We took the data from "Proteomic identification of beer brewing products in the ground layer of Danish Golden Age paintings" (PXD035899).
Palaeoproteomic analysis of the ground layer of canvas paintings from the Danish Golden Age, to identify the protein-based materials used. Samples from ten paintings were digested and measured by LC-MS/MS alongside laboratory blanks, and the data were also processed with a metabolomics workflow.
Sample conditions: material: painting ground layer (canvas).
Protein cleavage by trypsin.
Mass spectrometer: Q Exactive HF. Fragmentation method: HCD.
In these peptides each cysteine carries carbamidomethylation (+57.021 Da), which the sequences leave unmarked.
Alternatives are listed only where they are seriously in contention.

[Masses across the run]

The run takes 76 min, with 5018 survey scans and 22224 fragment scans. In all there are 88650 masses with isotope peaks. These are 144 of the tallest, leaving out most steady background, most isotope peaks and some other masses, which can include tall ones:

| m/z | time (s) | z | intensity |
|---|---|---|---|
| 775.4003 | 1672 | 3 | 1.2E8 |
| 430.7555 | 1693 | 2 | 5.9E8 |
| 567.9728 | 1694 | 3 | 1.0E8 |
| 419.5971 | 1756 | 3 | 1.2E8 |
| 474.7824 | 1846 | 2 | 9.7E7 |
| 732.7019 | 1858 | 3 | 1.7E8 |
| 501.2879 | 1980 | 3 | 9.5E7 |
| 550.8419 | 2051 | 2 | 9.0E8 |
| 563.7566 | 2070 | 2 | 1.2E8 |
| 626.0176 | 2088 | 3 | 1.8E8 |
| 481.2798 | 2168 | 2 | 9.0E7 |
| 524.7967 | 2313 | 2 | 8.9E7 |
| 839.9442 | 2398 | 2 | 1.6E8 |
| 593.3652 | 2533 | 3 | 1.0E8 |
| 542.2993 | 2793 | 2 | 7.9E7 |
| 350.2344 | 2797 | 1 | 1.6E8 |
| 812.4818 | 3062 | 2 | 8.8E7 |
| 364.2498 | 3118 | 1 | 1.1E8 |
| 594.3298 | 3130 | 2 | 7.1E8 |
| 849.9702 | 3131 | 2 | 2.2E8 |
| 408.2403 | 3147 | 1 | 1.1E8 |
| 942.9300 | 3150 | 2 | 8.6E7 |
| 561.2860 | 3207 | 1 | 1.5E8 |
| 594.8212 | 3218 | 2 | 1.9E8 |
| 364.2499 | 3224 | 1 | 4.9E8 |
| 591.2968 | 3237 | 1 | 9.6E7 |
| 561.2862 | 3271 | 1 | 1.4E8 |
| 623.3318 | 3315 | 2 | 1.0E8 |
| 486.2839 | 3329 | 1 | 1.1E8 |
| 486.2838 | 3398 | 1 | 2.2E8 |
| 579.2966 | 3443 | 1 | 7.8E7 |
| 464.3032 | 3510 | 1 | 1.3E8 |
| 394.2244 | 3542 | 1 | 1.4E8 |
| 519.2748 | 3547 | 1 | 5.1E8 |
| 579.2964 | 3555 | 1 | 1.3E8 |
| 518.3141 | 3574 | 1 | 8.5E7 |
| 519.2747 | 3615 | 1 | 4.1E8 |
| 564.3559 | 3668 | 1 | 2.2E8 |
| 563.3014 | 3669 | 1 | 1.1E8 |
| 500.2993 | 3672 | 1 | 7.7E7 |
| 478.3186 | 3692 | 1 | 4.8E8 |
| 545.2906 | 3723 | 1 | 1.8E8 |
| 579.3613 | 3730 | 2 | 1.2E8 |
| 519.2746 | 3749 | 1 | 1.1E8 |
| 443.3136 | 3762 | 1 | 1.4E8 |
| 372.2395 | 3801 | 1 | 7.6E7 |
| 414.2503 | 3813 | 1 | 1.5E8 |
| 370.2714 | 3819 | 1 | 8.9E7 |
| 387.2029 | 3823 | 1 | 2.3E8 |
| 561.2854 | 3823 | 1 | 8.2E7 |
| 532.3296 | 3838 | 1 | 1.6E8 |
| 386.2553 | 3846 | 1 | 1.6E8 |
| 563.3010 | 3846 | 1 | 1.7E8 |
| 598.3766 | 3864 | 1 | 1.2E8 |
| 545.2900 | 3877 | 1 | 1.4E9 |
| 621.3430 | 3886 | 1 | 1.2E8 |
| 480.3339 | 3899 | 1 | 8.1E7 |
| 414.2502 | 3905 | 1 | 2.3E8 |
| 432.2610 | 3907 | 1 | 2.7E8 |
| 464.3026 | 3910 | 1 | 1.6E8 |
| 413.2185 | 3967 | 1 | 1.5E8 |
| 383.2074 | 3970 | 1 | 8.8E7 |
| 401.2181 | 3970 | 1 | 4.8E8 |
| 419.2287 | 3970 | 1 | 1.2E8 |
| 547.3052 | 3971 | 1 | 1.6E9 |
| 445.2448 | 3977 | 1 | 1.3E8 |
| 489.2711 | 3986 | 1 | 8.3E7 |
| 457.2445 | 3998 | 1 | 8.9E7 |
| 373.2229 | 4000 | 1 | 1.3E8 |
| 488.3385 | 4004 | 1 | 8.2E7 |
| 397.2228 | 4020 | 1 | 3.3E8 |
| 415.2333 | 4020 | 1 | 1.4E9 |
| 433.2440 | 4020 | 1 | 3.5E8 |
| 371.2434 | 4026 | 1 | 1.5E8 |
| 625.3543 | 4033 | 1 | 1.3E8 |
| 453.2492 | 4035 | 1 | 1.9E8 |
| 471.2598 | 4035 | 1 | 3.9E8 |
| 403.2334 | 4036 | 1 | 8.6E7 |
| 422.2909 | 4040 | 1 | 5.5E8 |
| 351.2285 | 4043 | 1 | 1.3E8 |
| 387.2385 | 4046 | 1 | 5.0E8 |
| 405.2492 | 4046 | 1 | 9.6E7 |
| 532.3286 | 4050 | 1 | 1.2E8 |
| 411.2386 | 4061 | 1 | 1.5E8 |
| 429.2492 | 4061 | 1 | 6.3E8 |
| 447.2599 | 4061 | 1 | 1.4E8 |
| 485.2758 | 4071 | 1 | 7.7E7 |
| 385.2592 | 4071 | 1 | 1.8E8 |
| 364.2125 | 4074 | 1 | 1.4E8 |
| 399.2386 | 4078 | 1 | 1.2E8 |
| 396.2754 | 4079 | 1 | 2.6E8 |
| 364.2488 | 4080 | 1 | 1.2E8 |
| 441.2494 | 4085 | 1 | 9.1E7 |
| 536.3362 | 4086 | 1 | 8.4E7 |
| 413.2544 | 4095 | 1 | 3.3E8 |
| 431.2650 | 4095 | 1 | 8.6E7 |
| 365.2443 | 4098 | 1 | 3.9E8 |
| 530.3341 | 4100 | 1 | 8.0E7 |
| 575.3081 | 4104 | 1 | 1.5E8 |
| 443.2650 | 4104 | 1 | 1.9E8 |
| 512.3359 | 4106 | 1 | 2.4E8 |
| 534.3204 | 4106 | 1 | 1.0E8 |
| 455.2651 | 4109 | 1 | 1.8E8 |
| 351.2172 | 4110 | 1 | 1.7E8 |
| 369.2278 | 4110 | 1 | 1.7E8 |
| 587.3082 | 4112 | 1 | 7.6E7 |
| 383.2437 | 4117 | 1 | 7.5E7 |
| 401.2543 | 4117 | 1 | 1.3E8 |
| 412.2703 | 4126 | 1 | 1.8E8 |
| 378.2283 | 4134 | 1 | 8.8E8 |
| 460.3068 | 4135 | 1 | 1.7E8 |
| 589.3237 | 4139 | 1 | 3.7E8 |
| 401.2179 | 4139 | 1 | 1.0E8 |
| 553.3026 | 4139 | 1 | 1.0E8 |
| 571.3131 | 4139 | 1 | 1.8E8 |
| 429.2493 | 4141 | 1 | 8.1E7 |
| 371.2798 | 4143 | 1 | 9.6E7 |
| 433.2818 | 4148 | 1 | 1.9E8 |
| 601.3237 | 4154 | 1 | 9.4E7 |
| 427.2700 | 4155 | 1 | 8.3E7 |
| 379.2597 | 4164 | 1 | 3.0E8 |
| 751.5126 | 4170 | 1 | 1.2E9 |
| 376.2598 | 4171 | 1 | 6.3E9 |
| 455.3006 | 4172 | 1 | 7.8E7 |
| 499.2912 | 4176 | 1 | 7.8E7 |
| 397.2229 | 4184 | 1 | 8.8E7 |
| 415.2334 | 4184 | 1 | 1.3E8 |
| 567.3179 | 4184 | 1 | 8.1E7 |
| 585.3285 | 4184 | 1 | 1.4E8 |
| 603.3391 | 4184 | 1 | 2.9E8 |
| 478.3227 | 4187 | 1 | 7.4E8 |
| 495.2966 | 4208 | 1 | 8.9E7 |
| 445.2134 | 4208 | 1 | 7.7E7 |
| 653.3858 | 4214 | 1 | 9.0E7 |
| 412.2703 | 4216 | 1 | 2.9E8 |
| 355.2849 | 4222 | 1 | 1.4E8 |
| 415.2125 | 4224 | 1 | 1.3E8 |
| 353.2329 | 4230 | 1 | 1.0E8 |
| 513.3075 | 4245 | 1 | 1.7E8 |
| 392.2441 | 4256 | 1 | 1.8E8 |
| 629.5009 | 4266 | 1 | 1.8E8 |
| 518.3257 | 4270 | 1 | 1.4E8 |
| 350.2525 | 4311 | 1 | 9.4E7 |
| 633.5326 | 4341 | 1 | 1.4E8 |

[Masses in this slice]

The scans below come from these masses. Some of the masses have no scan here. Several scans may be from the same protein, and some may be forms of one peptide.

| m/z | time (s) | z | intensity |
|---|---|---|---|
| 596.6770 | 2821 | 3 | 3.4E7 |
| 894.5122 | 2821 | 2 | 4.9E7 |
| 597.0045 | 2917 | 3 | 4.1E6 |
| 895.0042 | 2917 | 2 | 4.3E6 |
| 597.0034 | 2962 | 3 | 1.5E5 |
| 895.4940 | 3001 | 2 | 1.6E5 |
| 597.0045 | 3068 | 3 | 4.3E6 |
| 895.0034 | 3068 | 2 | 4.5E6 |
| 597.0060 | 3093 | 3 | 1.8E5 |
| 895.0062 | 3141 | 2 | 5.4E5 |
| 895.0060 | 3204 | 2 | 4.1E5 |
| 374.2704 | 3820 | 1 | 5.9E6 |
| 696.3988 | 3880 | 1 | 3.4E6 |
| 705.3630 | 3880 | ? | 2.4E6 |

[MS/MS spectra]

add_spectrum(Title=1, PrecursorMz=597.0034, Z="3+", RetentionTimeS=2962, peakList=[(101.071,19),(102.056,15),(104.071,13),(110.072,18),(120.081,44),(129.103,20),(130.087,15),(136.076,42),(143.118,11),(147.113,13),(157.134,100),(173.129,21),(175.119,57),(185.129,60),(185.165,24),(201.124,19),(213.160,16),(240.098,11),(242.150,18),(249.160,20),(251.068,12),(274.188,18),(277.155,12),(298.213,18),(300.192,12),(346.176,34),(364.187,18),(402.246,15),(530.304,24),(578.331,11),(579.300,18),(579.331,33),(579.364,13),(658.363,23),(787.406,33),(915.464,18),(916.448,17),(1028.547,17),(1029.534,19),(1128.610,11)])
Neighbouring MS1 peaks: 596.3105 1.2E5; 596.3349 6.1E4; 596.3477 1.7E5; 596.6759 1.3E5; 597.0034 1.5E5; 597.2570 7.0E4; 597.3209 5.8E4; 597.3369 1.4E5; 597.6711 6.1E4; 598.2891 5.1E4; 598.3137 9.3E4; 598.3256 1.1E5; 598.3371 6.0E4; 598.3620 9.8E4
Match: AIIYSIVLQ[Deamidated]EQQQVR (95%)
Peak labels:
175.119 → y(1)
274.188 → y(2)
402.246 → y(3)
530.304 → y(4)
658.363 → y(5)
787.406 → y(6)
916.448 → y(7)
1029.534 → y(8)
1128.610 → y(9)
185.129 → b(2)
298.213 → b(3)
157.134 → a(2)
173.129 → int. SI-CO
185.165 → int. IV-CO
201.124 → int. SI
213.160 → int. IV
249.160 → int. IY-CO
277.155 → int. IY
300.192 → int. SIV
346.176 → int. IYS-H2O
364.187 → int. IYS
101.071 → imm Q
102.056 → imm E
136.076 → imm Y

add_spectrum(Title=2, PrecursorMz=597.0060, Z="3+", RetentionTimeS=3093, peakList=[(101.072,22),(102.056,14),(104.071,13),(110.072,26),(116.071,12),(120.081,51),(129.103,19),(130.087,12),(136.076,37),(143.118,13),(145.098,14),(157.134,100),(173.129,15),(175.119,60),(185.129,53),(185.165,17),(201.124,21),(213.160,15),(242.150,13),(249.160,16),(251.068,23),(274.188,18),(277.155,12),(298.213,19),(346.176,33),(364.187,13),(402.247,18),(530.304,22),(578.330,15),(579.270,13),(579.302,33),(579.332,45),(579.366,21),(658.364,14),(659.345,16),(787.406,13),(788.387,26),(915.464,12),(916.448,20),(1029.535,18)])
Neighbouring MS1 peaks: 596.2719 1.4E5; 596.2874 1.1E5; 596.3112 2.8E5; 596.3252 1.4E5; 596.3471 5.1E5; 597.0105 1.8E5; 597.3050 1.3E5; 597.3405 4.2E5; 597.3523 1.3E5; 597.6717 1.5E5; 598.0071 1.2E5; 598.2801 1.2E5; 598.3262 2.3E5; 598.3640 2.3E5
Same precursor as scan 1, but 2 min later. Shared peaks include scan 1's y(1), y(2), y(3), y(4), y(5), y(6), y(7) and y(8).
Match: AIIYSIVLQ[Deamidated]EQQQVR (75%); else AIIYSIVLQEQ[Deamidated]QQVR (20%)
Peak labels for the first candidate:
175.119 → y(1)
274.188 → y(2)
402.247 → y(3)
530.304 → y(4)
658.364 → y(5)
787.406 → y(6)
916.448 → y(7)
1029.535 → y(8)
185.129 → b(2)
298.213 → b(3)
157.134 → a(2)
173.129 → int. SI-CO
185.165 → int. IV-CO
201.124 → int. SI
213.160 → int. IV
249.160 → int. IY-CO
277.155 → int. IY
346.176 → int. IYS-H2O
364.187 → int. IYS
101.072 → imm Q
102.056 → imm E
136.076 → imm Y

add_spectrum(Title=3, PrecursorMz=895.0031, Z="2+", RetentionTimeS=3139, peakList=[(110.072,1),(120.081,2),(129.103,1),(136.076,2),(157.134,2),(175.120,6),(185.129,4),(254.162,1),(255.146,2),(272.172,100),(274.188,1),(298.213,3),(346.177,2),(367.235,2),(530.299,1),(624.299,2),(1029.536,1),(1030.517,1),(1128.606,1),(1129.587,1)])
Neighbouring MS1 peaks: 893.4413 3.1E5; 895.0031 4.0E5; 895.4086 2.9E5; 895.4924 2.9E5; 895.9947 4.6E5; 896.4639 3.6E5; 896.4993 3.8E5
Match: AIIYSIVLQEQQQ[Deamidated]VR (35%); else AIIYSIVLQEQQ[Deamidated]QVR (30%); else AIIYSIVLQ[Deamidated]EQQQVR (10%); else AIIYSIVLQEQ[Deamidated]QQVR (10%)
Peak labels for the first candidate:
175.120 → y(1)
274.188 → y(2)
1029.536 → y(8)
1128.606 → y(9)
185.129 → b(2)
298.213 → b(3)
530.299 → b(5)-H2O
157.134 → a(2)
136.076 → imm Y

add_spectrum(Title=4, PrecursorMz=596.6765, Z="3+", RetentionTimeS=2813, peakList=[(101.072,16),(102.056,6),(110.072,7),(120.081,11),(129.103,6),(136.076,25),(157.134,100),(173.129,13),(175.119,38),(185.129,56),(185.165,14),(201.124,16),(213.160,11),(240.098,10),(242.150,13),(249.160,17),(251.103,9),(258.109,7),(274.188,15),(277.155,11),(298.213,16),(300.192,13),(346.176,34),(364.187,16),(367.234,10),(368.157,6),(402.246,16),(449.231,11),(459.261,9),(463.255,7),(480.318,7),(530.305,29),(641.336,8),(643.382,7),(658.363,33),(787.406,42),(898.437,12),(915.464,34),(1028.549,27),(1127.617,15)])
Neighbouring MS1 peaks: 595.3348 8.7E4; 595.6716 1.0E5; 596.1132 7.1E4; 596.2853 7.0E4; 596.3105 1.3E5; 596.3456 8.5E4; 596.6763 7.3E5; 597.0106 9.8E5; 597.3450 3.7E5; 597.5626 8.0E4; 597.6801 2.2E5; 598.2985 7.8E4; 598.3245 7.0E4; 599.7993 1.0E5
Against scan 1, the neutral mass is about 0.98 Da lighter. Recurring here: scan 1's b(2), b(3), y(1), y(2), y(3), y(4), y(5) and y(6). Moved by the same mass: scan 1's y(7) to 915.464, y(8) to 1028.549, y(9) to 1127.617.
Match: AIIYSIVLQEQQQVR (99%)
Peak labels:
175.119 → y(1)
274.188 → y(2)
402.246 → y(3)
530.305 → y(4)
658.363 → y(5)
787.406 → y(6)
915.464 → y(7)
1028.549 → y(8)
1127.617 → y(9)
185.129 → b(2)
298.213 → b(3)
641.336 → y(5)-NH3
898.437 → y(7)-NH3
449.231 → y(7)-H2O^2
643.382 → b(6)-H2O
157.134 → a(2)
173.129 → int. SI-CO
185.165 → int. IV-CO
201.124 → int. SI
213.160 → int. IV
240.098 → int. QE-H2O
242.150 → int. LQ
249.160 → int. IY-CO
251.103 → int. YS
258.109 → int. QE
277.155 → int. IY
300.192 → int. SIV
346.176 → int. IYS-H2O
364.187 → int. IYS
463.255 → int. YSIV
101.072 → imm Q
102.056 → imm E
136.076 → imm Y

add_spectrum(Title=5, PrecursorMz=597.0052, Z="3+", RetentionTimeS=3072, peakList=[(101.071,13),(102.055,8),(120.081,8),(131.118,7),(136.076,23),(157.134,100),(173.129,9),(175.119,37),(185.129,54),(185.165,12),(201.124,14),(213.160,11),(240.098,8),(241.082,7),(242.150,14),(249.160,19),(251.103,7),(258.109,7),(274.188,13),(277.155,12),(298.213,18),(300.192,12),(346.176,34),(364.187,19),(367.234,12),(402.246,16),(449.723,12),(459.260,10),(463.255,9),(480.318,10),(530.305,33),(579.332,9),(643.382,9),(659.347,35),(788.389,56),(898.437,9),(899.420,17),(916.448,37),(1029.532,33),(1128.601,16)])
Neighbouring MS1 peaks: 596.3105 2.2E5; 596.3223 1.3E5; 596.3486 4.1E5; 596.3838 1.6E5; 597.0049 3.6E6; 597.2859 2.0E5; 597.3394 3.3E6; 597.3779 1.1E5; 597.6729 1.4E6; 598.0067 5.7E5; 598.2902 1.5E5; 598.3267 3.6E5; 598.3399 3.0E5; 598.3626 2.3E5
Same precursor as scan 1, but 2 min later. A modification may sit on another residue here, which would move the fragments between the two sites. The peaks in common include scan 1's b(3), y(1), y(2), y(3), y(4), y(7), y(8) and y(9).
Match: AIIYSIVLQEQ[Deamidated]QQVR (95%)
Peak labels:
175.119 → y(1)
274.188 → y(2)
402.246 → y(3)
530.305 → y(4)
659.347 → y(5)
788.389 → y(6)
916.448 → y(7)
1029.532 → y(8)
1128.601 → y(9)
185.129 → b(2)
298.213 → b(3)
898.437 → y(7)-H2O
899.420 → y(7)-NH3
449.723 → y(7)-H2O^2
643.382 → b(6)-H2O
157.134 → a(2)
173.129 → int. SI-CO
185.165 → int. IV-CO
201.124 → int. SI
213.160 → int. IV
240.098 → int. QE-H2O
242.150 → int. LQ
249.160 → int. IY-CO
251.103 → int. YS
258.109 → int. QE
277.155 → int. IY
300.192 → int. SIV
346.176 → int. IYS-H2O
364.187 → int. IYS
463.255 → int. YSIV
101.071 → imm Q
102.055 → imm E
136.076 → imm Y

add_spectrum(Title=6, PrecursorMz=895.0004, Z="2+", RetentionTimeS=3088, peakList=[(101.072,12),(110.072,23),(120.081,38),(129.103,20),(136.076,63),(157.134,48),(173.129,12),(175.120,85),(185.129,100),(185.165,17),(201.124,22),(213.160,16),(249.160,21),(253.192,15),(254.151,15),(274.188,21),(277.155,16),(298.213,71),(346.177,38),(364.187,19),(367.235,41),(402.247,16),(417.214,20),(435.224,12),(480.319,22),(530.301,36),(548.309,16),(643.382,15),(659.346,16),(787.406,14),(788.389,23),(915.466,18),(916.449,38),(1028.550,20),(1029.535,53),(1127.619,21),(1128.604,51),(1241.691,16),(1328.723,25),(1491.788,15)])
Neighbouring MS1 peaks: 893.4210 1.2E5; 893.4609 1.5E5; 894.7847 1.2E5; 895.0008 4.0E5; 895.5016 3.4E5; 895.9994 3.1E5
The same neutral mass as scan 1, in a different charge state, but 2 min later. A modification may sit on another residue here, which would move the fragments between the two sites. Shared peaks include scan 1's b(2), b(3), y(1), y(2), y(3), y(7), y(8) and y(9).
Match: AIIYSIVLQEQQ[Deamidated]QVR (65%); else AIIYSIVLQEQ[Deamidated]QQVR (25%)
Peak labels for the first candidate:
175.120 → y(1)
274.188 → y(2)
402.247 → y(3)
659.346 → y(5)
788.389 → y(6)
916.449 → y(7)
1029.535 → y(8)
1128.604 → y(9)
1241.691 → y(10)
1328.723 → y(11)
1491.788 → y(12)
185.129 → b(2)
298.213 → b(3)
548.309 → b(5)
530.301 → b(5)-H2O
643.382 → b(6)-H2O
157.134 → a(2)
173.129 → int. SI-CO
185.165 → int. IV-CO
201.124 → int. SI
213.160 → int. IV
249.160 → int. IY-CO
277.155 → int. IY
346.177 → int. IYS-H2O
364.187 → int. IYS
101.072 → imm Q
136.076 → imm Y

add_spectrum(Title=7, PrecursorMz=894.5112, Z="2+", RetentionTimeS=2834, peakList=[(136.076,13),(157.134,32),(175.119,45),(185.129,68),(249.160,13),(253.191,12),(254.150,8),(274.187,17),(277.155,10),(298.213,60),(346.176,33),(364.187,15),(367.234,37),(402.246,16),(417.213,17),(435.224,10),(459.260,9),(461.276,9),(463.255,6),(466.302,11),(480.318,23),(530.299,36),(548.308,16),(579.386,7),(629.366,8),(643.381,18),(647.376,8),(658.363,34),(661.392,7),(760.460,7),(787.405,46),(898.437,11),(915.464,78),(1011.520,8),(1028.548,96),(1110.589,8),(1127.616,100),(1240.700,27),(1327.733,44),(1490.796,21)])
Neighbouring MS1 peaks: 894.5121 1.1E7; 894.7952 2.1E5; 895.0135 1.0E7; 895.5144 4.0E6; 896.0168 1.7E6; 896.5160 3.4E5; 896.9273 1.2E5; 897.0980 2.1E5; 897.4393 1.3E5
The same neutral mass as scan 4, in a different charge state and at about the same time. Shared peaks include that scan's y(2), y(3), y(4), y(5), y(6), y(7), y(8) and y(9).
Match: AIIYSIVLQEQQQVR (99%)
Peak labels:
175.119 → y(1)
274.187 → y(2)
402.246 → y(3)
530.299 → y(4)
658.363 → y(5)
787.405 → y(6)
915.464 → y(7)
1028.548 → y(8)
1127.616 → y(9)
1240.700 → y(10)
1327.733 → y(11)
1490.796 → y(12)
185.129 → b(2)
298.213 → b(3)
461.276 → b(4)
548.308 → b(5)
661.392 → b(6)
760.460 → b(7)
898.437 → y(7)-NH3
1011.520 → y(8)-NH3
1110.589 → y(9)-NH3
643.381 → b(6)-H2O
157.134 → a(2)
249.160 → int. IY-CO
277.155 → int. IY
346.176 → int. IYS-H2O
364.187 → int. IYS
463.255 → int. YSIV
136.076 → imm Y

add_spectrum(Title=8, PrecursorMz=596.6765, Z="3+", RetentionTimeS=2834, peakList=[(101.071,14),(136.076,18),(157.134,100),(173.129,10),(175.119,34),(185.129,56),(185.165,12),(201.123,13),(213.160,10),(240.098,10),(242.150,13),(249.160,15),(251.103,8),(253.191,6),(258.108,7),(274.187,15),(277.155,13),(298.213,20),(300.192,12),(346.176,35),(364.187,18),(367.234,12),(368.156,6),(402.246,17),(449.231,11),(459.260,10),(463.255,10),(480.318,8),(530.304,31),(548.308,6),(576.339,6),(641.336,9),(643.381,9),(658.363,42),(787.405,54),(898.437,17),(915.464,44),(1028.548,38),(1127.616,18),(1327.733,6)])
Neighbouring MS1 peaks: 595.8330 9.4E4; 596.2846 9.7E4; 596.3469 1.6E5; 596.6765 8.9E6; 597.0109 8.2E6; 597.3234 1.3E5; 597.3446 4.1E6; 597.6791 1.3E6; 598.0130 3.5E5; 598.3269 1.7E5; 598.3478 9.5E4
The same precursor as scan 4 and at about the same time. The peaks in common include that scan's y(2), y(3), y(4), y(5), y(6), y(7), y(8) and y(9).
Match: AIIYSIVLQEQQQVR (99%)
Peak labels:
175.119 → y(1)
274.187 → y(2)
402.246 → y(3)
530.304 → y(4)
658.363 → y(5)
787.405 → y(6)
915.464 → y(7)
1028.548 → y(8)
1127.616 → y(9)
1327.733 → y(11)
185.129 → b(2)
298.213 → b(3)
548.308 → b(5)
641.336 → y(5)-NH3
898.437 → y(7)-NH3
449.231 → y(7)-H2O^2
643.381 → b(6)-H2O
157.134 → a(2)
173.129 → int. SI-CO
185.165 → int. IV-CO
201.123 → int. SI
213.160 → int. IV
240.098 → int. QE-H2O
242.150 → int. LQ
249.160 → int. IY-CO
251.103 → int. YS
258.108 → int. QE
277.155 → int. IY
300.192 → int. SIV
346.176 → int. IYS-H2O
364.187 → int. IYS
463.255 → int. YSIV
101.071 → imm Q
136.076 → imm Y

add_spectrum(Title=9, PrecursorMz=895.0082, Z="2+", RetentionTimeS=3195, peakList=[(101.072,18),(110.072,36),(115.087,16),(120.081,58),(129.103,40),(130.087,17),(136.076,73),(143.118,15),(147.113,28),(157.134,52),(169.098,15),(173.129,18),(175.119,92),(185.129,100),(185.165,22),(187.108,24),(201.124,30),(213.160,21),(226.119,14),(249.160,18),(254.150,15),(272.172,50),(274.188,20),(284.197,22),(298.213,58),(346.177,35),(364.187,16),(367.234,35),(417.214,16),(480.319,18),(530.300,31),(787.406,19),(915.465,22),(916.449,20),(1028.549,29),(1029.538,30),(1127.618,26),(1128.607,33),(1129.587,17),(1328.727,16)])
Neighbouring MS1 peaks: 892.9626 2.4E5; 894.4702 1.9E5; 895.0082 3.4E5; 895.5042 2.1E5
Match: AIIYSIVLQ[Deamidated]EQQQVR (45%); else AIIYSIVLQEQQQVR at M+1 (35%)
Peak labels for the first candidate:
175.119 → y(1)
274.188 → y(2)
530.300 → y(4)
787.406 → y(6)
916.449 → y(7)
1029.538 → y(8)
1128.607 → y(9)
1328.727 → y(11)
185.129 → b(2)
298.213 → b(3)
157.134 → a(2)
173.129 → int. SI-CO
185.165 → int. IV-CO
201.124 → int. SI
213.160 → int. IV
346.177 → int. IYS-H2O
364.187 → int. IYS
101.072 → imm Q
136.076 → imm Y

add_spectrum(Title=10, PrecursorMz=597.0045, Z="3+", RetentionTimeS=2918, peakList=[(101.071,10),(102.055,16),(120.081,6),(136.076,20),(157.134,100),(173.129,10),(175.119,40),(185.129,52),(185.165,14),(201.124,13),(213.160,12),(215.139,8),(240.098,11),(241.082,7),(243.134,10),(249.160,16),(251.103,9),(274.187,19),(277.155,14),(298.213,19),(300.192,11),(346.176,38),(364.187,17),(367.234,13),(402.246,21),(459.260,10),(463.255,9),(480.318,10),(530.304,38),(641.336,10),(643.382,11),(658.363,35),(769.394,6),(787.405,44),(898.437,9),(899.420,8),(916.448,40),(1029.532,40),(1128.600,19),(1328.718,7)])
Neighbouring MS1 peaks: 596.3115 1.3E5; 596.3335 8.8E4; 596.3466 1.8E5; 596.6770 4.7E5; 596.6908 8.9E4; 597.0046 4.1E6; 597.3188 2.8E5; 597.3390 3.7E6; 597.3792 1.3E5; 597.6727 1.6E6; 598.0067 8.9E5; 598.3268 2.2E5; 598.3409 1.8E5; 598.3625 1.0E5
The same precursor as scan 5, but 3 min earlier. A modification may sit on another residue here, which would move the fragments between the two sites. The peaks in common include that scan's b(3), y(1), y(2), y(3), y(4), y(7), y(8) and y(9).
Match: AIIYSIVLQ[Deamidated]EQQQVR (99%)
Peak labels:
175.119 → y(1)
274.187 → y(2)
402.246 → y(3)
530.304 → y(4)
658.363 → y(5)
787.405 → y(6)
916.448 → y(7)
1029.532 → y(8)
1128.600 → y(9)
1328.718 → y(11)
185.129 → b(2)
298.213 → b(3)
641.336 → y(5)-NH3
769.394 → y(6)-H2O
898.437 → y(7)-H2O
899.420 → y(7)-NH3
643.382 → b(6)-H2O
157.134 → a(2)
173.129 → int. SI-CO
185.165 → int. IV-CO
201.124 → int. SI
213.160 → int. IV
215.139 → int. LQ[Deamidated]-CO
243.134 → int. LQ[Deamidated]
249.160 → int. IY-CO
251.103 → int. YS
277.155 → int. IY
300.192 → int. SIV
346.176 → int. IYS-H2O
364.187 → int. IYS
463.255 → int. YSIV
101.071 → imm Q
102.055 → imm E
136.076 → imm Y

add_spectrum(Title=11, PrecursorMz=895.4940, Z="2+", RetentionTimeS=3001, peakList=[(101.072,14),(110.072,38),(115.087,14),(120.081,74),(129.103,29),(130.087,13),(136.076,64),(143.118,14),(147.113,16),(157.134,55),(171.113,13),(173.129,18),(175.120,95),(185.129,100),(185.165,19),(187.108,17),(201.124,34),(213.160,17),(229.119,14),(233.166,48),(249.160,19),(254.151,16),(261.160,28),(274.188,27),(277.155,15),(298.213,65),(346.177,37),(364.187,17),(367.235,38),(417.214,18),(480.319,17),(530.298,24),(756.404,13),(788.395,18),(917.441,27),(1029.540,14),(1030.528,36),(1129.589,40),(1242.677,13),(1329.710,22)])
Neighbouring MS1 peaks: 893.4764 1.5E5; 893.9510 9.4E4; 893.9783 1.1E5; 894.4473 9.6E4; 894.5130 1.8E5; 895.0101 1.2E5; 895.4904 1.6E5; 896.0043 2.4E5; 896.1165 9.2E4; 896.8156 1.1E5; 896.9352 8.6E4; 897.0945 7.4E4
Relative to scan 5, the neutral mass is about 0.98 Da heavier. Shared peaks include scan 5's b(2), b(3), y(1), y(2) and y(6). Moved by the same mass: scan 5's y(7) to 917.441, y(8) to 1030.528, y(9) to 1129.589.
Match: AIIYSIVLQ[Deamidated]EQQQ[Deamidated]VR (50%); else AIIYSIVLQ[Deamidated]EQQ[Deamidated]QVR (35%); else AIIYSIVLQ[Deamidated]EQ[Deamidated]QQVR (10%)
Peak labels for the first candidate:
175.120 → y(1)
274.188 → y(2)
788.395 → y(6)
917.441 → y(7)
1030.528 → y(8)
1129.589 → y(9)
1242.677 → y(10)
1329.710 → y(11)
185.129 → b(2)
298.213 → b(3)
530.298 → b(5)-H2O
157.134 → a(2)
173.129 → int. SI-CO
185.165 → int. IV-CO
201.124 → int. SI
213.160 → int. IV
229.119 → int. Q[Deamidated]V
249.160 → int. IY-CO
277.155 → int. IY
346.177 → int. IYS-H2O
364.187 → int. IYS
101.072 → imm Q
136.076 → imm Y

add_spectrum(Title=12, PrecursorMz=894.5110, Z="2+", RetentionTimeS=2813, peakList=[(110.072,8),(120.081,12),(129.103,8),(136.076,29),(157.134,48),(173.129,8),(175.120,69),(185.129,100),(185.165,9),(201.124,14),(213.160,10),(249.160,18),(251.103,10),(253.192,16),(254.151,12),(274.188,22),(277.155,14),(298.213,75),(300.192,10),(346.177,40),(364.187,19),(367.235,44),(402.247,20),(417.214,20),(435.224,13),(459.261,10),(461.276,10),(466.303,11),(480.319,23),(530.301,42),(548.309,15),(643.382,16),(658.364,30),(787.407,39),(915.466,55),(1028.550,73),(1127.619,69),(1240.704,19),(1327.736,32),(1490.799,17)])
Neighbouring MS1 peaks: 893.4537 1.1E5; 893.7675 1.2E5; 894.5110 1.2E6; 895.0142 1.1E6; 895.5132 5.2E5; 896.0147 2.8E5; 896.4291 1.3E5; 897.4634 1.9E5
The same neutral mass as scan 4, in a different charge state and at about the same time. Recurring here: that scan's y(2), y(3), y(4), y(5), y(6), y(7), y(8) and y(9).
Match: AIIYSIVLQEQQQVR (99%)
Peak labels:
175.120 → y(1)
274.188 → y(2)
402.247 → y(3)
530.301 → y(4)
658.364 → y(5)
787.407 → y(6)
915.466 → y(7)
1028.550 → y(8)
1127.619 → y(9)
1240.704 → y(10)
1327.736 → y(11)
1490.799 → y(12)
185.129 → b(2)
298.213 → b(3)
461.276 → b(4)
548.309 → b(5)
643.382 → b(6)-H2O
157.134 → a(2)
173.129 → int. SI-CO
185.165 → int. IV-CO
201.124 → int. SI
213.160 → int. IV
249.160 → int. IY-CO
251.103 → int. YS
277.155 → int. IY
300.192 → int. SIV
346.177 → int. IYS-H2O
364.187 → int. IYS
136.076 → imm Y

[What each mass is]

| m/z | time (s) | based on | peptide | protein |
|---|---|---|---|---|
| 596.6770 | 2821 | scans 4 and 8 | AIIYSIVLQEQQQVR | GluB3-1 |
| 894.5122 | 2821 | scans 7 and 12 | AIIYSIVLQEQQQVR | GluB3-1 |
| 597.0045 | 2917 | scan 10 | AIIYSIVLQ[Deamidated]EQQQVR | GluB3-1 |
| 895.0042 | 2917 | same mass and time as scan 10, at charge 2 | AIIYSIVLQ[Deamidated]EQQQVR | GluB3-1 |
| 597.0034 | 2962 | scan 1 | AIIYSIVLQ[Deamidated]EQQQVR | GluB3-1 |
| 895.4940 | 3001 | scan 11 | AIIYSIVLQ[Deamidated]EQQQ[Deamidated]VR (site uncertain) | GluB3-1 |
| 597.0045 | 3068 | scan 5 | AIIYSIVLQEQ[Deamidated]QQVR | GluB3-1 |
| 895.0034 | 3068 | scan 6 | AIIYSIVLQEQQ[Deamidated]QVR (site uncertain) | GluB3-1 |
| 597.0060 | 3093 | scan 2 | AIIYSIVLQ[Deamidated]EQQQVR (site uncertain) | GluB3-1 |
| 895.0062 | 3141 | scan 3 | AIIYSIVLQEQQQ[Deamidated]VR (site uncertain) | GluB3-1 |
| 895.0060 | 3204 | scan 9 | AIIYSIVLQ[Deamidated]EQQQVR (only a guess) | GluB3-1, if the peptide is right |
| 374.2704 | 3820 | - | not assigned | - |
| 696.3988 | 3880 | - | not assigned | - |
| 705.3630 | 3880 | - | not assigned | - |